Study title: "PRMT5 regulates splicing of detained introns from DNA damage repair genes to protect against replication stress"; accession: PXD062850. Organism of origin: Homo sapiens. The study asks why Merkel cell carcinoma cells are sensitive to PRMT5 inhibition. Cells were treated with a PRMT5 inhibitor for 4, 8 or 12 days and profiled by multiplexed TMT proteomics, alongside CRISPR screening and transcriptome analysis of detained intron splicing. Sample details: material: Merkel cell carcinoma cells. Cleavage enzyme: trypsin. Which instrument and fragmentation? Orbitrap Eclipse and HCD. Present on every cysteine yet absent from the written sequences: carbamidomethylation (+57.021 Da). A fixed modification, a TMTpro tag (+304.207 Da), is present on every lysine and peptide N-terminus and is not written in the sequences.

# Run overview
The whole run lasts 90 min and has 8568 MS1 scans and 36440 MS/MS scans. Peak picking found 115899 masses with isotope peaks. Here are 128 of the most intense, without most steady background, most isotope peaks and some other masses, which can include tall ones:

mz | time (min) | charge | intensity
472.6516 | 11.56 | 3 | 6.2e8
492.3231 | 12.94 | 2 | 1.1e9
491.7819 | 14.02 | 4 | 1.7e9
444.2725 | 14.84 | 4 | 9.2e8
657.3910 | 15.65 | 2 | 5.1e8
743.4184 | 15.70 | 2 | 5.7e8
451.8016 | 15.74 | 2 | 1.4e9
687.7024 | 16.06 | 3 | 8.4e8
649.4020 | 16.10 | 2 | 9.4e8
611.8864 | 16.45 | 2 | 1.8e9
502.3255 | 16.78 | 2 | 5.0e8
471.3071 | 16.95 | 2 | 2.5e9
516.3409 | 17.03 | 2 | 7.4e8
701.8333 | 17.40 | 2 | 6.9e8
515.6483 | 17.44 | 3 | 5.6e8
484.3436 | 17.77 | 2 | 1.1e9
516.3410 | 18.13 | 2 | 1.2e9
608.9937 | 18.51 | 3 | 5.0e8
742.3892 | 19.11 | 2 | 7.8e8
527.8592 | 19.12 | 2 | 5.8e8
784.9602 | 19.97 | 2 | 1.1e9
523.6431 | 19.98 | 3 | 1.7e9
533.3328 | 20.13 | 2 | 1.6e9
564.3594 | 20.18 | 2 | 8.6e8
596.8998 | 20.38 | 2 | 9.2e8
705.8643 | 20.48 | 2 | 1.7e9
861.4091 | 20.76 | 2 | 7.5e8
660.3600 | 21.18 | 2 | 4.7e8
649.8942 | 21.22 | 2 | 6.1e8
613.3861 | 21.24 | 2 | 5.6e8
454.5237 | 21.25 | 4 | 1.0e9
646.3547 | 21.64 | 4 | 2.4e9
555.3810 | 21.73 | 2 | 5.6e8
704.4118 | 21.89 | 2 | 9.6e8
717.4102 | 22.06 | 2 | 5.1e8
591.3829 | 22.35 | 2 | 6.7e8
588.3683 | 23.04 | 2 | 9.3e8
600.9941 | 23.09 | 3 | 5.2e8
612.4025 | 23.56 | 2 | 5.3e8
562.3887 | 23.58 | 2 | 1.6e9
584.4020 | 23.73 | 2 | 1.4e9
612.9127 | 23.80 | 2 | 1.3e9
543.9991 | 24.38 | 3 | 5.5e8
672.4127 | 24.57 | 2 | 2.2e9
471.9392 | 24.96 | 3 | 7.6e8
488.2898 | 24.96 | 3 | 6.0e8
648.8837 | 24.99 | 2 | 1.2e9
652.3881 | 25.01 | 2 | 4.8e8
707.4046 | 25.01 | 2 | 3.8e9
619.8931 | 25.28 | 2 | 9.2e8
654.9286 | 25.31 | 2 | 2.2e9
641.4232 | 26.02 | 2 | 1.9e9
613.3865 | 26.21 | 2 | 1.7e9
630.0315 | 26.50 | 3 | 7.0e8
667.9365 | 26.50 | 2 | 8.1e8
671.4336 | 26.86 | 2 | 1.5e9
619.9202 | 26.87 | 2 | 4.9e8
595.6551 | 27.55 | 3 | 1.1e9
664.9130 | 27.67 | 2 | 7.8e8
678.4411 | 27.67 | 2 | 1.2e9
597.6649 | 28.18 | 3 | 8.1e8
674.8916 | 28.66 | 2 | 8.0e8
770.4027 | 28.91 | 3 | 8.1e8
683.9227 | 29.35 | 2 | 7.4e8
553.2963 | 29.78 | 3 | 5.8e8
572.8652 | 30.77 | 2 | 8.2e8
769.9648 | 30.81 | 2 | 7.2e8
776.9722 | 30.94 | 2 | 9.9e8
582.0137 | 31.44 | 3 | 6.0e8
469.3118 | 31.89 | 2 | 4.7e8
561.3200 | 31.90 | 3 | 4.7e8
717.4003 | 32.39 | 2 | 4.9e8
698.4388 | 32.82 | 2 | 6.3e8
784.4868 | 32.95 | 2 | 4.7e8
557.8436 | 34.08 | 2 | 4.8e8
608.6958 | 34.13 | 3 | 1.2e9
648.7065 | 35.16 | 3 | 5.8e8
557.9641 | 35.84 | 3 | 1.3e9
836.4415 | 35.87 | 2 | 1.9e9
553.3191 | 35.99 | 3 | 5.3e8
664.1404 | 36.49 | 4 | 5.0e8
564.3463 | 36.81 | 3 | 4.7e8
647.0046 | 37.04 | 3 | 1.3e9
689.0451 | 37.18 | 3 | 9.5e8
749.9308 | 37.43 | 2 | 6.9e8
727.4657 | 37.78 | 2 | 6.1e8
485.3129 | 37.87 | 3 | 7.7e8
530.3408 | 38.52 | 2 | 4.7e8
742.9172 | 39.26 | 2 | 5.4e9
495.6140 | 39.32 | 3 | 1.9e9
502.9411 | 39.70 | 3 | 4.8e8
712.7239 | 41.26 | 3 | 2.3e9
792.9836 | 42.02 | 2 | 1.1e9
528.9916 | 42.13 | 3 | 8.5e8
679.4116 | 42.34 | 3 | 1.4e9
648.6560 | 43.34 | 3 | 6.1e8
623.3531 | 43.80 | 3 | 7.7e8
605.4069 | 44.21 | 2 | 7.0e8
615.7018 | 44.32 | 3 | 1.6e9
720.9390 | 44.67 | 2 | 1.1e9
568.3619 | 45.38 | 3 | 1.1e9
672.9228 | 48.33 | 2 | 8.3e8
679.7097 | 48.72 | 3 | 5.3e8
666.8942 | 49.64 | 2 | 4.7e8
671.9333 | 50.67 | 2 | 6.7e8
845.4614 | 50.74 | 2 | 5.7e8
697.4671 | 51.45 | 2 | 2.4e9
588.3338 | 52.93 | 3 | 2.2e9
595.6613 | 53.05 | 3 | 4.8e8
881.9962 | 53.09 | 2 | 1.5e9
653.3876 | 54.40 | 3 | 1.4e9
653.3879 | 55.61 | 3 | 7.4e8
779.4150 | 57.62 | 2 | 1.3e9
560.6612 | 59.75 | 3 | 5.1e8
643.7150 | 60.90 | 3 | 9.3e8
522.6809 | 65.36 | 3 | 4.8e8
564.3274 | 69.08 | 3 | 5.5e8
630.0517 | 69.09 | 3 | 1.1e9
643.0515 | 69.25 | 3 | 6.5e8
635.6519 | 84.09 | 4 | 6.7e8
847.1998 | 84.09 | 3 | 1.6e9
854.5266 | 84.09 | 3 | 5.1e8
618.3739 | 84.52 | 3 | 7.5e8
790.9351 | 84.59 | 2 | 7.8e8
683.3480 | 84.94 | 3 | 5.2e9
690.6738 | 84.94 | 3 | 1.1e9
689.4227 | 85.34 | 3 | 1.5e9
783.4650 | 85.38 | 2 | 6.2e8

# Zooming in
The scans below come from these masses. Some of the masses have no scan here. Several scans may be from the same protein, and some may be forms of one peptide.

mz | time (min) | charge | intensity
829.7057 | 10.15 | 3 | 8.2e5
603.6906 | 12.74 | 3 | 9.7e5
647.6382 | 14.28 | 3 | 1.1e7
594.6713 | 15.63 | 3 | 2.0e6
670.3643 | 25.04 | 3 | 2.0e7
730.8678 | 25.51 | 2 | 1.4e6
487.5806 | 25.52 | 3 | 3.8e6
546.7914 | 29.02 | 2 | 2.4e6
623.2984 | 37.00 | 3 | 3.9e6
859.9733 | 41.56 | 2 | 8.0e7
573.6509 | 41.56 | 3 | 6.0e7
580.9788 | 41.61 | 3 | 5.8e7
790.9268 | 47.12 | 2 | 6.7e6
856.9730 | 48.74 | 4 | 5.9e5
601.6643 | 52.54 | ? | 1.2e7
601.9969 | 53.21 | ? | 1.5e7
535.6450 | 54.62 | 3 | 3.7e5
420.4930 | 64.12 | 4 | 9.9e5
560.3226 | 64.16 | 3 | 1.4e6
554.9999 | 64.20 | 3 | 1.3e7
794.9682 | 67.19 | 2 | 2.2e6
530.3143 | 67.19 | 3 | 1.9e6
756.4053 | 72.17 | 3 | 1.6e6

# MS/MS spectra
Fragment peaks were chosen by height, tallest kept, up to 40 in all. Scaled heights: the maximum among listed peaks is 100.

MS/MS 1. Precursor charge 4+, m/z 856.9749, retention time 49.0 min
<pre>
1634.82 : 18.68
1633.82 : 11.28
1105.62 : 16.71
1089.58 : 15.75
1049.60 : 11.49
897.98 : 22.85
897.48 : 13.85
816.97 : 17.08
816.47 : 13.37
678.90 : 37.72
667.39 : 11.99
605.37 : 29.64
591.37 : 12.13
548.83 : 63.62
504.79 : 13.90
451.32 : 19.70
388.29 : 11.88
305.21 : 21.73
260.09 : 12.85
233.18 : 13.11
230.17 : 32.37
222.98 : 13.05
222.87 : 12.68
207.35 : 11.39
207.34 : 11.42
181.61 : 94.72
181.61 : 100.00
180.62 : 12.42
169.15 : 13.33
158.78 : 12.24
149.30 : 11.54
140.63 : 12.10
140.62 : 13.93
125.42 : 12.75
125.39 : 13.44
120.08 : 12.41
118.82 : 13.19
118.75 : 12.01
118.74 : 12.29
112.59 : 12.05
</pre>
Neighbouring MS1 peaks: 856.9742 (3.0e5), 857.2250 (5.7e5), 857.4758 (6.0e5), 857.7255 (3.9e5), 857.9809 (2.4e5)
Annotation: 451.32: y1, 667.39: y3, 504.79: y6(2+), 1105.62: y7, 897.48: y13(2+), 548.83: b4(2+), 605.37: b5(2+), 678.90: b6(2+), 816.47: b8(2+), 120.08: imm(F), 305.21: intact tag, 816.97: b8(2+) iso1, 897.98: y13(2+) iso1
Call: KETEIFFQPSQGYRPPPFSEK (90%)

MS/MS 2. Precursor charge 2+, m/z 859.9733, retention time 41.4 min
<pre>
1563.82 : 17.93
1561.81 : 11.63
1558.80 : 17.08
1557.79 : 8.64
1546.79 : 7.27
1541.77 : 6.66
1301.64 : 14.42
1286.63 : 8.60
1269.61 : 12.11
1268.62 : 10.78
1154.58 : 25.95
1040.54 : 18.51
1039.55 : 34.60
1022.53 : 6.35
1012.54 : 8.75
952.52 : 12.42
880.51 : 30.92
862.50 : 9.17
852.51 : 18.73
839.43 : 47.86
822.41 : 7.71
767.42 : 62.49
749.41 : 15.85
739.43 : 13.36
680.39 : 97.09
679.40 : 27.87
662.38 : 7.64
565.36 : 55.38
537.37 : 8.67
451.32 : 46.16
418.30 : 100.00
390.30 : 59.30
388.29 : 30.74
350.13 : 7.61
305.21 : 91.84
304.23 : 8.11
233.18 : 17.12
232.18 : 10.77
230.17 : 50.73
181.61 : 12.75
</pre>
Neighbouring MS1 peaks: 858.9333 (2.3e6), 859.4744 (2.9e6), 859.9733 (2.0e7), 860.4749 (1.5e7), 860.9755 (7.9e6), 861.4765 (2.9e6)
Annotation: 451.32: y1, 679.40: y3, 839.43: y4, 952.52: y5, 1039.55: y6, 1301.64: y8, 418.30: b1, 565.36: b2, 680.39: b3, 767.42: b4, 880.51: b5, 1040.54: b6, 1154.58: b7, 1268.62: b8, 822.41: y4-NH3, 662.38: b3-H2O, 749.41: b4-H2O, 862.50: b5-H2O, 1022.53: b6-H2O, 390.30: a1, 537.37: a2, 739.43: a4, 852.51: a5, 1012.54: a6, 350.13: internal-FDS, 305.21: intact tag
Call: LFDSICNNK (99%)

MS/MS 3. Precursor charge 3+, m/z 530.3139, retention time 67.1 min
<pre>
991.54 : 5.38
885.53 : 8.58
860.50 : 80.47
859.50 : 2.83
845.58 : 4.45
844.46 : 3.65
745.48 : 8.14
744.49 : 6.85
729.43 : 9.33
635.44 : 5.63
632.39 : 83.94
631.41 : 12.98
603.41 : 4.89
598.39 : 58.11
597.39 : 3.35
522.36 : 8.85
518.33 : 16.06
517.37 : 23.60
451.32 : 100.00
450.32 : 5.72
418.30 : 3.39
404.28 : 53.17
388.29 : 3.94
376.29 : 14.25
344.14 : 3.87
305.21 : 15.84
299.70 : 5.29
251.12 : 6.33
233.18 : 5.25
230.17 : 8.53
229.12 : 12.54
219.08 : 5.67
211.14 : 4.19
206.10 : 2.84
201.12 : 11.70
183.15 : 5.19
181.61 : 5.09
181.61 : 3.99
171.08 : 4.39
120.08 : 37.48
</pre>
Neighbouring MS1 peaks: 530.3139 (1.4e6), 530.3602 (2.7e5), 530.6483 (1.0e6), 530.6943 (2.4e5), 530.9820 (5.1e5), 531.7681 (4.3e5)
Annotation: 451.32: y1, 598.39: y2, 299.70: y2(2+), 729.43: y3, 844.46: y4, 404.28: b1, 517.37: b2, 632.39: b3, 745.48: b4, 860.50: b5, 991.54: b6, 376.29: a1, 201.12: internal-ID-CO, 229.12: internal-ID, 344.14: internal-DLD, 120.08: imm(F), 305.21: intact tag
Call: VIDLDMFK (99%)

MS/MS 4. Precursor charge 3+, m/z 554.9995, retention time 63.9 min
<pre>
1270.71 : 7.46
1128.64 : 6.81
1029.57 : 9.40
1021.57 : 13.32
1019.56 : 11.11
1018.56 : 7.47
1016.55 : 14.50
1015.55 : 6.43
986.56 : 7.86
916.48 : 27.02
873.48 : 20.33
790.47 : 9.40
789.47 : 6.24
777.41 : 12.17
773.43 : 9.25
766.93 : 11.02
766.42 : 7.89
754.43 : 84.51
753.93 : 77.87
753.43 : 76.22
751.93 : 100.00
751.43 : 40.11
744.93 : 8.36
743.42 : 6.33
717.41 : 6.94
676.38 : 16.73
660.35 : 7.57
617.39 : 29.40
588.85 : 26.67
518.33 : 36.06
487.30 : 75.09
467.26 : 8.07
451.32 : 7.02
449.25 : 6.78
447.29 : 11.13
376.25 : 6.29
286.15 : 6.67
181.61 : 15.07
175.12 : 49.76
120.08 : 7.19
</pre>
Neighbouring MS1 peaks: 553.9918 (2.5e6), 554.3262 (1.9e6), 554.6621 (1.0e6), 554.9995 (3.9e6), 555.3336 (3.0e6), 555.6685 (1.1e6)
Annotation: 175.12: y1, 487.30: y4, 467.26: y8(2+), 376.25: b1, 447.29: b2, 518.33: b3, 617.39: b4, 286.15: y2-NH3, 916.48: y8-NH3, 1029.57: y9-NH3, 1128.64: y10-NH3, 1270.71: y12-NH3
Call: AAAVLPVLDLAQR, carrying a sodium ion in place of a proton (+21.982 Da) at an undetermined site (90%)

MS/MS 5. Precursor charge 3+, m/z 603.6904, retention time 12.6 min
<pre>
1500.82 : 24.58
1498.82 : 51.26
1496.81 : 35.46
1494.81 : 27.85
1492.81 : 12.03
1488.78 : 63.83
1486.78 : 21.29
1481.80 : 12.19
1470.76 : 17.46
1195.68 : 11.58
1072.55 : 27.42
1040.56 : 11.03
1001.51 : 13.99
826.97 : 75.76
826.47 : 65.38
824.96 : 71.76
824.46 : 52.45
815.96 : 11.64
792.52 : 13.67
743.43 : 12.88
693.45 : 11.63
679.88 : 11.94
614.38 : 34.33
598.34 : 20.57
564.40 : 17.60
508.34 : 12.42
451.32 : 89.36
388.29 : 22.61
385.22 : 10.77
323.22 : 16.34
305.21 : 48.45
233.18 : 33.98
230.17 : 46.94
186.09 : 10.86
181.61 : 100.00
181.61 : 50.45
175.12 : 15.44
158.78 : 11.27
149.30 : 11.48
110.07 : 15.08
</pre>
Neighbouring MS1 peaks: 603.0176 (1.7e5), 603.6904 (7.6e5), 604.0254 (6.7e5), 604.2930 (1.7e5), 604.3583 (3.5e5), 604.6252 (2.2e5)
Annotation: 451.32: y1, 614.38: y2, 743.43: y3, 1001.51: y5, 1072.55: y6, 1195.68: b5, 598.34: b5(2+), 679.88: b6(2+), 305.21: intact tag
Call: KAEEEYK (98%)

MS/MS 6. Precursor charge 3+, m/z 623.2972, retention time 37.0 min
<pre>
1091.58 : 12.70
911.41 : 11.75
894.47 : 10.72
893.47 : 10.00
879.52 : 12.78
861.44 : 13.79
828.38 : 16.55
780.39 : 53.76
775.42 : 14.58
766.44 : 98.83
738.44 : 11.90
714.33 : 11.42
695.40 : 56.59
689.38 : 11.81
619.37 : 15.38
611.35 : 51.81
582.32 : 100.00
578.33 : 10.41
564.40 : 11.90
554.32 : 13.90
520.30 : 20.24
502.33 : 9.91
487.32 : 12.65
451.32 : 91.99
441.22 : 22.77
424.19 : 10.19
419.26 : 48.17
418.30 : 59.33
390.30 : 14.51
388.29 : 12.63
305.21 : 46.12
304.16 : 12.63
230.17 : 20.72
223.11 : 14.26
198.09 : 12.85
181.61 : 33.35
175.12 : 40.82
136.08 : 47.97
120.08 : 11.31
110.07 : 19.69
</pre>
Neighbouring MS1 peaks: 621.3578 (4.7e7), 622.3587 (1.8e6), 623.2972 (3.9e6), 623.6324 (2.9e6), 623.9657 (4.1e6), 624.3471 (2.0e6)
Annotation: 175.12: y1, 304.16: y2, 441.22: y3, 714.33: y5, 828.38: y6, 418.30: b1, 578.33: b2, 780.39: b4, 893.47: b5, 424.19: y3-NH3, 911.41: y7-CH4SO, 390.30: a1, 110.07: imm(H), 305.21: intact tag, 894.47: b5 iso1
Call: LCSDLM(ox)NCLHER (99%)
Likely interfering peptide: NYLALQSYCK, 3+, precursor 623.35. Ions: 451.32: y1, 582.32: b2, 611.35: y2, 695.40: b3, 766.44: b4, 861.44: y4, 879.52: b5

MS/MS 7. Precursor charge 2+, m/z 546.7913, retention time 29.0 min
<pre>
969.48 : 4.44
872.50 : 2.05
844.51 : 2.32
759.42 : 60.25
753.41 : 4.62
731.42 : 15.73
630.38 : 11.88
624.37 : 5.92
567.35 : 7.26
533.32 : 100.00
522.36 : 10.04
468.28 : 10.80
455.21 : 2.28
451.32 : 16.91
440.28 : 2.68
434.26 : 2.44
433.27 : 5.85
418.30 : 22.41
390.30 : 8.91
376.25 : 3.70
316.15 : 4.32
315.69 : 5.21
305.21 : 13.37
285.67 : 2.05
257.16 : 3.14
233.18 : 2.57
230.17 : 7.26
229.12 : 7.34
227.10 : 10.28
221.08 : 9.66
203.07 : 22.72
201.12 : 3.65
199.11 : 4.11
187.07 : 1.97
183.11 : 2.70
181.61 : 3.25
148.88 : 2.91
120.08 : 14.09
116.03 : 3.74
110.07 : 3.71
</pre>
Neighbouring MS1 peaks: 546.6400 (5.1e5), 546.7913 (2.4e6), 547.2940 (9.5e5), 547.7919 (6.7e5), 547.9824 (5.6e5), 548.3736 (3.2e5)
Annotation: 221.08: y2, 418.30: b1, 533.32: b2, 630.38: b3, 759.42: b4, 872.50: b5, 203.07: y2-H2O, 316.15: y3-H2O, 390.30: a1, 731.42: a4, 844.51: a5, 199.11: internal-PE-CO, 201.12: internal-LD-CO, 227.10: internal-PE, 229.12: internal-LD, 455.21: internal-DPEL, 305.21: intact tag
Call: LDPELDS (90%)

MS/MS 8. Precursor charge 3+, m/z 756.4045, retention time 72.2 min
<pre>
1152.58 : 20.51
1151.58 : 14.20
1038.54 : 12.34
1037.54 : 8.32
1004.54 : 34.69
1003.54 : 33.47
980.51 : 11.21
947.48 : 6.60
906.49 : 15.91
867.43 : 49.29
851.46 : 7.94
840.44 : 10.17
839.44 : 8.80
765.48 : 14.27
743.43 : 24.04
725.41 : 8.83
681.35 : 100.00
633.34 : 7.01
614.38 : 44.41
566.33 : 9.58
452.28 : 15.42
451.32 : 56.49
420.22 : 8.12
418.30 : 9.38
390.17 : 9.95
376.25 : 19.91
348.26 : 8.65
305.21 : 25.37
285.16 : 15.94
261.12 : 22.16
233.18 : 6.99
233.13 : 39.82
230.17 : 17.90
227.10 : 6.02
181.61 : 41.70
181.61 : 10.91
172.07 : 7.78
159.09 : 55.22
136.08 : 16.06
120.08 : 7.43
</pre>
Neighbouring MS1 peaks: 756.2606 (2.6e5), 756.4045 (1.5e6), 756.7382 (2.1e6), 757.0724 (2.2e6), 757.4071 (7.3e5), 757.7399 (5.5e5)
Annotation: 451.32: y1, 614.38: y2, 743.43: y3, 906.49: y4, 1003.54: y5, 452.28: b1, 566.33: b2, 681.35: b3, 867.43: b4, 980.51: b5, 1037.54: b6, 1151.58: b7, 725.41: y3-H2O, 839.44: a4, 172.07: internal-GN, 233.13: internal-PY-CO, 261.12: internal-PY, 285.16: internal-LGN, 390.17: internal-PYE, 120.08: imm(F), 136.08: imm(Y), 159.09: imm(W), 305.21: intact tag, 1004.54: y5 iso1
Call: FNDWLGNLPYEYK (99%)

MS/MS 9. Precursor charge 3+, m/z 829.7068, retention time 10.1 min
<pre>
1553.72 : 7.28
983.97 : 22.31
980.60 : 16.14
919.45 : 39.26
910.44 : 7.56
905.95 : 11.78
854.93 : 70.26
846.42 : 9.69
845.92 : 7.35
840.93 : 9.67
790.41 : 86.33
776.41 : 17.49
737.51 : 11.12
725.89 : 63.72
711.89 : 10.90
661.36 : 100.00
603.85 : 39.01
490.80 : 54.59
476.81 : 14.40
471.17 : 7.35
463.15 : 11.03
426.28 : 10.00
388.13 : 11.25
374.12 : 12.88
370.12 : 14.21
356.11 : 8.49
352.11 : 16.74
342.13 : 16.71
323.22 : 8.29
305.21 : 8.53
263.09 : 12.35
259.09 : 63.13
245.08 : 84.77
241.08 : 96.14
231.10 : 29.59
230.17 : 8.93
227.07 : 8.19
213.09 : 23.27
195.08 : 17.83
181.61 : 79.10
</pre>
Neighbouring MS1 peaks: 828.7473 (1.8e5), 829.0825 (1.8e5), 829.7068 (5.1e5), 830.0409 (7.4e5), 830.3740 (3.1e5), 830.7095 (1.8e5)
Annotation: 263.09: y2, 737.51: b1, 426.28: b2(2+), 980.60: b3, 490.80: b3(2+), 603.85: b5(2+), 661.36: b6(2+), 725.89: b7(2+), 790.41: b8(2+), 854.93: b9(2+), 919.45: b10(2+), 983.97: b11(2+), 245.08: y2-H2O, 374.12: y3-H2O, 845.92: b9-H2O(2+), 846.42: b9-NH3(2+), 910.44: b10-H2O(2+), 231.10: internal-EE-CO, 241.08: internal-EE-H2O, 259.09: internal-EE, 342.13: internal-PED, 370.12: internal-EEE-H2O, 388.13: internal-EEE, 471.17: internal-EPED, 305.21: intact tag
Call: KNEPEDEEEEEEEED (99%)

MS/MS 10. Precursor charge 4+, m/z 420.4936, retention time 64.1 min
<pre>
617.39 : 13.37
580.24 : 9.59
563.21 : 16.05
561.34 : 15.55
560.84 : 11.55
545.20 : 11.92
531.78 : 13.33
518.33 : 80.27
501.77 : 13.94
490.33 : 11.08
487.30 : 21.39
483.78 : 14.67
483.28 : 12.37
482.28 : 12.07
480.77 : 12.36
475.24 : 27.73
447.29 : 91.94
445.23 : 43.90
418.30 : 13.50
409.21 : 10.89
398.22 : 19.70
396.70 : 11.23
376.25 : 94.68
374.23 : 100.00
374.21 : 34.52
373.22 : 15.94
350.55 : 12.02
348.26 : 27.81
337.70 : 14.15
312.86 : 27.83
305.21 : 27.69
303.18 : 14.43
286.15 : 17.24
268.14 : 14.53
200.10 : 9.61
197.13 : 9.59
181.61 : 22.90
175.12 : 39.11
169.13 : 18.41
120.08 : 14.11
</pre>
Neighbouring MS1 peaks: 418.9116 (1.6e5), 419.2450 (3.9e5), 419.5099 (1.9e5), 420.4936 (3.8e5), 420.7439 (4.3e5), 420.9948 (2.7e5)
Against scan 4, the neutral mass is about 15.97 Da heavier. Recurring here: that scan's b1, b2, b3, b4, y1 and y4. Moved by the same mass, divided by the ion's charge: that scan's y8(2+) to 475.24.
Annotation: 175.12: y1, 303.18: y2, 374.21: y3, 487.30: y4, 475.24: y8(2+), 531.78: y9(2+), 376.25: b1, 447.29: b2, 518.33: b3, 617.39: b4, 286.15: y2-NH3, 348.26: a1, 490.33: a3, 169.13: internal-PV-CO, 197.13: internal-PV, 200.10: internal-AQ, 305.21: intact tag
Call: AAAVLPVLDLAQR and a calcium ion in place of two protons (+37.947 Da), position not fixed by the fragments (90%)

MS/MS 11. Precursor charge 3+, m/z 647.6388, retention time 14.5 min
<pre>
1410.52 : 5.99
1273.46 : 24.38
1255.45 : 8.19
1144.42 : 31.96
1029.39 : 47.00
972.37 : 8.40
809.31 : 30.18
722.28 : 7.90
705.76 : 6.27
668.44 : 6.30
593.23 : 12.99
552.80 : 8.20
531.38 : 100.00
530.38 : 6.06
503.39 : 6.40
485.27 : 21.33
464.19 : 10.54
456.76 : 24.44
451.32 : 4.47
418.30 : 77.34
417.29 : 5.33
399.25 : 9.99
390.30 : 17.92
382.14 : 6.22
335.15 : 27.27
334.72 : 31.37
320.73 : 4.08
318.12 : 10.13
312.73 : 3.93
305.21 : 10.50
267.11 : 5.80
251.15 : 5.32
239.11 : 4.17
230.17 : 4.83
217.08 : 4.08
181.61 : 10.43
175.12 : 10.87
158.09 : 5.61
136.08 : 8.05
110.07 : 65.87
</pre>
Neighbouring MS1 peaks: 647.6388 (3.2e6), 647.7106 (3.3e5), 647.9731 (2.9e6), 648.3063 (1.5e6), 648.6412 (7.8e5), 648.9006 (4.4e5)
Annotation: 175.12: y1, 335.15: y2, 464.19: y3, 593.23: y4, 722.28: y5, 809.31: y6, 972.37: y7, 1029.39: y8, 1144.42: y9, 1273.46: y10, 1410.52: y11, 705.76: y11(2+), 418.30: b1, 531.38: b2, 668.44: b3, 334.72: b3(2+), 399.25: b4(2+), 456.76: b5(2+), 485.27: b6(2+), 158.09: y1-NH3, 318.12: y2-NH3, 1255.45: y10-H2O, 390.30: a1, 503.39: a2, 217.08: internal-SE, 239.11: internal-HE-CO, 251.15: internal-IH, 267.11: internal-HE, 382.14: internal-HED, 110.07: imm(H), 136.08: imm(Y), 305.21: intact tag
Call: IIHEDGYSEEECR (99%)

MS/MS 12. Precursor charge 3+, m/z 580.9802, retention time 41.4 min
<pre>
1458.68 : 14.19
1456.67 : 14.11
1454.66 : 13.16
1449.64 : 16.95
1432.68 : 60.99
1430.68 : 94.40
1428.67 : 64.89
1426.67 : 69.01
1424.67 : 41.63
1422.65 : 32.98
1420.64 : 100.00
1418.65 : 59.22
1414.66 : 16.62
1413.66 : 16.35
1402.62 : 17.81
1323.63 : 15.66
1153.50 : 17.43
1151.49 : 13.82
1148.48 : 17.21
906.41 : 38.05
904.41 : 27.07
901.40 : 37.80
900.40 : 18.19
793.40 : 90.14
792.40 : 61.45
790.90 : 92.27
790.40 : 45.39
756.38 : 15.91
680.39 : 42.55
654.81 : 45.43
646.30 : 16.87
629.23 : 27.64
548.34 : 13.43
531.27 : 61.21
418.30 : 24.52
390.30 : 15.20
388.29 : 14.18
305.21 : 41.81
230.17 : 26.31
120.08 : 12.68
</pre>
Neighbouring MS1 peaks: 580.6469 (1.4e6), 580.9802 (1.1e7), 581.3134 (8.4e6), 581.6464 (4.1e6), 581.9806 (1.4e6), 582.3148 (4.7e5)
Annotation: none made
Call: unidentified

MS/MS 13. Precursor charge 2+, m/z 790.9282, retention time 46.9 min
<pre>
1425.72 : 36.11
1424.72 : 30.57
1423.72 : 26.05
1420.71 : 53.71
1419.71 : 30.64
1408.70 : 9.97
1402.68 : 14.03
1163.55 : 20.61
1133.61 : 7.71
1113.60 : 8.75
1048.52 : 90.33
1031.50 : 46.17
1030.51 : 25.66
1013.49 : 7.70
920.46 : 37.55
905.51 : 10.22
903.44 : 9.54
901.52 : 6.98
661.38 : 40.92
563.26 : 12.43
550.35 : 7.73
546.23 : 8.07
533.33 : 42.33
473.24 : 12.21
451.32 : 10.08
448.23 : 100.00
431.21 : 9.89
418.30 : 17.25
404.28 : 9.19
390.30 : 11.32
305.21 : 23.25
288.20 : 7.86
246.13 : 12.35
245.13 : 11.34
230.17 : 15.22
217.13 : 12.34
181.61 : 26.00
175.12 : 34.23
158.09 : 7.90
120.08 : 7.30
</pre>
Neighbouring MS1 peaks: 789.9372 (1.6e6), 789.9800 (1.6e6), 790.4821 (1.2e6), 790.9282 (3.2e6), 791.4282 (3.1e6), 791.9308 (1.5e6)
Annotation: 175.12: y1, 288.20: y2, 448.23: y3, 563.26: y4, 920.46: y7, 1048.52: y8, 1163.55: y9, 418.30: b1, 533.33: b2, 661.38: b3, 905.51: b5, 1133.61: b7, 158.09: y1-NH3, 431.21: y3-NH3, 546.23: y4-NH3, 903.44: y7-NH3, 1030.51: y8-H2O, 1031.50: y8-NH3, 390.30: a1, 217.13: internal-PF-CO, 245.13: internal-PF, 473.24: internal-PFID, 120.08: imm(F), 305.21: intact tag
Call: LDQPFIDCIR (99%)

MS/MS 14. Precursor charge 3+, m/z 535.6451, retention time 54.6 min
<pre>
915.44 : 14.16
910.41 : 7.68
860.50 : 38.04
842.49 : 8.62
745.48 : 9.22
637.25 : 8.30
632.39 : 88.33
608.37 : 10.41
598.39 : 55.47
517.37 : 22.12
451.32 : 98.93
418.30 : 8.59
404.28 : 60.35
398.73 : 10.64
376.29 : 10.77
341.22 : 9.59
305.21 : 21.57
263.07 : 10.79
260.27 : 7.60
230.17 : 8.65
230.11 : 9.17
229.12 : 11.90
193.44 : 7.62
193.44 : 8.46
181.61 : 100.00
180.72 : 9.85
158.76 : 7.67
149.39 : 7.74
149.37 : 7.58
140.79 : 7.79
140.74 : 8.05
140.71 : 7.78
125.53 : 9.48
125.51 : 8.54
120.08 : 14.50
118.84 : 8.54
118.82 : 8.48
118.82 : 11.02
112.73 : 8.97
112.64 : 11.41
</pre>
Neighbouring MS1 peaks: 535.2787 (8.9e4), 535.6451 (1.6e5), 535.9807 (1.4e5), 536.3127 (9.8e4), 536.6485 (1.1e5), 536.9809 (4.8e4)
Compared with scan 3, this peptide measures about 15.99 Da heavier. The peaks in common include scan 3's b1, b2, b3, b4, b5, y1 and y2.
Annotation: 451.32: y1, 598.39: y2, 404.28: b1, 517.37: b2, 632.39: b3, 745.48: b4, 860.50: b5, 842.49: b5-H2O, 376.29: a1, 229.12: internal-ID, 263.07: internal-DM(ox), 120.08: imm(F), 305.21: intact tag
Call: VIDLDM(ox)FK (99%)

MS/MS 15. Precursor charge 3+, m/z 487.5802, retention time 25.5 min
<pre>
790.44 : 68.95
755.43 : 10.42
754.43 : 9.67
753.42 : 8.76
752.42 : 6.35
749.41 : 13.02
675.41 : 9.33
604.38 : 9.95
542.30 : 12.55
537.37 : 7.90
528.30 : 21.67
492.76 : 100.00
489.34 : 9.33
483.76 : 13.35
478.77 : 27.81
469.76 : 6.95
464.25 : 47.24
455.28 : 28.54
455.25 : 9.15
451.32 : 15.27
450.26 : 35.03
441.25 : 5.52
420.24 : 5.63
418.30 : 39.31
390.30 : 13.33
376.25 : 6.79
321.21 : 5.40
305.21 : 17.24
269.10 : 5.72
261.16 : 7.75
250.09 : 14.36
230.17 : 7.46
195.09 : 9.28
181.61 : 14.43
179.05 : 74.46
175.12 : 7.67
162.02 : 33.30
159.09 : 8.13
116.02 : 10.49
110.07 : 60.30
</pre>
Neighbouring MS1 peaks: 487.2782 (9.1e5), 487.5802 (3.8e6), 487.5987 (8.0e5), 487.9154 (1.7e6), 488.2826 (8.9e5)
Annotation: 179.05: y1, 250.09: y2, 418.30: b1, 604.38: b2, 675.41: b3, 790.44: b4, 464.25: b5(2+), 492.76: b6(2+), 542.30: b7(2+), 455.25: b5-H2O(2+), 483.76: b6-H2O(2+), 390.30: a1, 195.09: internal-HG, 110.07: imm(H), 159.09: imm(W), 305.21: intact tag
Call: LWADHGVQAC (99%)

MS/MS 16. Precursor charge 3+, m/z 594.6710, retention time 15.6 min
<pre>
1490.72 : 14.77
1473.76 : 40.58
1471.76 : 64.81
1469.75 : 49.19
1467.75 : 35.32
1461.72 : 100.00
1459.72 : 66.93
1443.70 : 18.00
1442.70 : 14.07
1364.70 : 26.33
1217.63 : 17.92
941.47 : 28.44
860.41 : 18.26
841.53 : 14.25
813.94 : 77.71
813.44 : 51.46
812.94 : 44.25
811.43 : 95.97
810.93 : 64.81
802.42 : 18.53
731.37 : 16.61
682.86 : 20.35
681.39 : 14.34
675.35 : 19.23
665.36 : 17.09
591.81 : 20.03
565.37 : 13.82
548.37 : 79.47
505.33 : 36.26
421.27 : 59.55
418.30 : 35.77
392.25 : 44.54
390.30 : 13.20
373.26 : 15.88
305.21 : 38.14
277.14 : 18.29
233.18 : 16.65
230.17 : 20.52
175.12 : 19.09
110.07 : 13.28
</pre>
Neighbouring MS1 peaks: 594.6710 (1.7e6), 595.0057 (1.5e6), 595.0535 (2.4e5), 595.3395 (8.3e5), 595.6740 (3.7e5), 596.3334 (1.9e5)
Annotation: 548.37: y2, 841.53: y4, 421.27: y4(2+), 1217.63: y7, 1364.70: y8, 682.86: y8(2+), 418.30: b1, 565.37: b2, 941.47: b5, 390.30: a1, 110.07: imm(H), 305.21: intact tag
Call: LFCSEHRPK (95%)

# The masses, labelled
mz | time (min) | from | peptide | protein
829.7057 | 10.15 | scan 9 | KNEPEDEEEEEEEED | HMGB2
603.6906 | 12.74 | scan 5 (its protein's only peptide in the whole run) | KAEEEYK | ROCK1 (rests on one peptide)
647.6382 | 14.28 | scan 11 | IIHEDGYSEEECR | GNAI2
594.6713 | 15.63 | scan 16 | LFCSEHRPK | HMGB2
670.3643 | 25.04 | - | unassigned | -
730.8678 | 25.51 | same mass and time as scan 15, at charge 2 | LWADHGVQAC | GNAI2
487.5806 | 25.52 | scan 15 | LWADHGVQAC | GNAI2
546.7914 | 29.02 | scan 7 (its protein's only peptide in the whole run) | LDPELDS | ANAPC4 (rests on one peptide)
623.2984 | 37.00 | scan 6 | LCSDLM(ox)NCLHER | PACSIN2
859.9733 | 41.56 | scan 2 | LFDSICNNK | GNAI2 (or a close relative)
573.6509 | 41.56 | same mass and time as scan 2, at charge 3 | LFDSICNNK | GNAI2 (or a close relative)
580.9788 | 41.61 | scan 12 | unassigned | -
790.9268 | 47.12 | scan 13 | LDQPFIDCIR | PREPL
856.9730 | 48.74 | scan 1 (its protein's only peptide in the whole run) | KETEIFFQPSQGYRPPPFSEK | DMXL2 (rests on one peptide)
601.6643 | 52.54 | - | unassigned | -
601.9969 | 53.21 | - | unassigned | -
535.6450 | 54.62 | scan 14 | VIDLDM(ox)FK | PREPL
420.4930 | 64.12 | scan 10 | AAAVLPVLDLAQR, carrying a calcium ion in place of two protons (+37.947 Da) at an undetermined site | NDUFV2
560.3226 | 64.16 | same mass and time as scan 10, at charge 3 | AAAVLPVLDLAQR + a calcium ion in place of two protons (+37.947 Da) (site open) | NDUFV2
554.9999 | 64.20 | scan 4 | AAAVLPVLDLAQR, carrying a sodium ion in place of a proton (+21.982 Da) at an undetermined site | NDUFV2
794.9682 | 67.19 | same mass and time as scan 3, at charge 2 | VIDLDMFK | PREPL
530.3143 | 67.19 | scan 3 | VIDLDMFK | PREPL
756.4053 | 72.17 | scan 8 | FNDWLGNLPYEYK | MPPED2

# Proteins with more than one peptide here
- Scans 2, 11 and 15: 3 peptides of Guanine nucleotide-binding protein G(i) subunit alpha-2 (GNAI2, P04899). These scans cover residues 55-67, 131-140 and 250-258 of its 355 residues. 1 of the peptides could also come from a close relative.
- Scans 3, 13 and 14: 2 peptides of Prolyl endopeptidase-like (PREPL, Q4J6C6). These scans cover residues 153-162 and 349-356 of its 727 residues.
- Scans 9 and 16: 2 peptides of High mobility group protein B2 (HMGB2, P26583). These scans cover residues 104-112 and 184-198 of its 209 residues.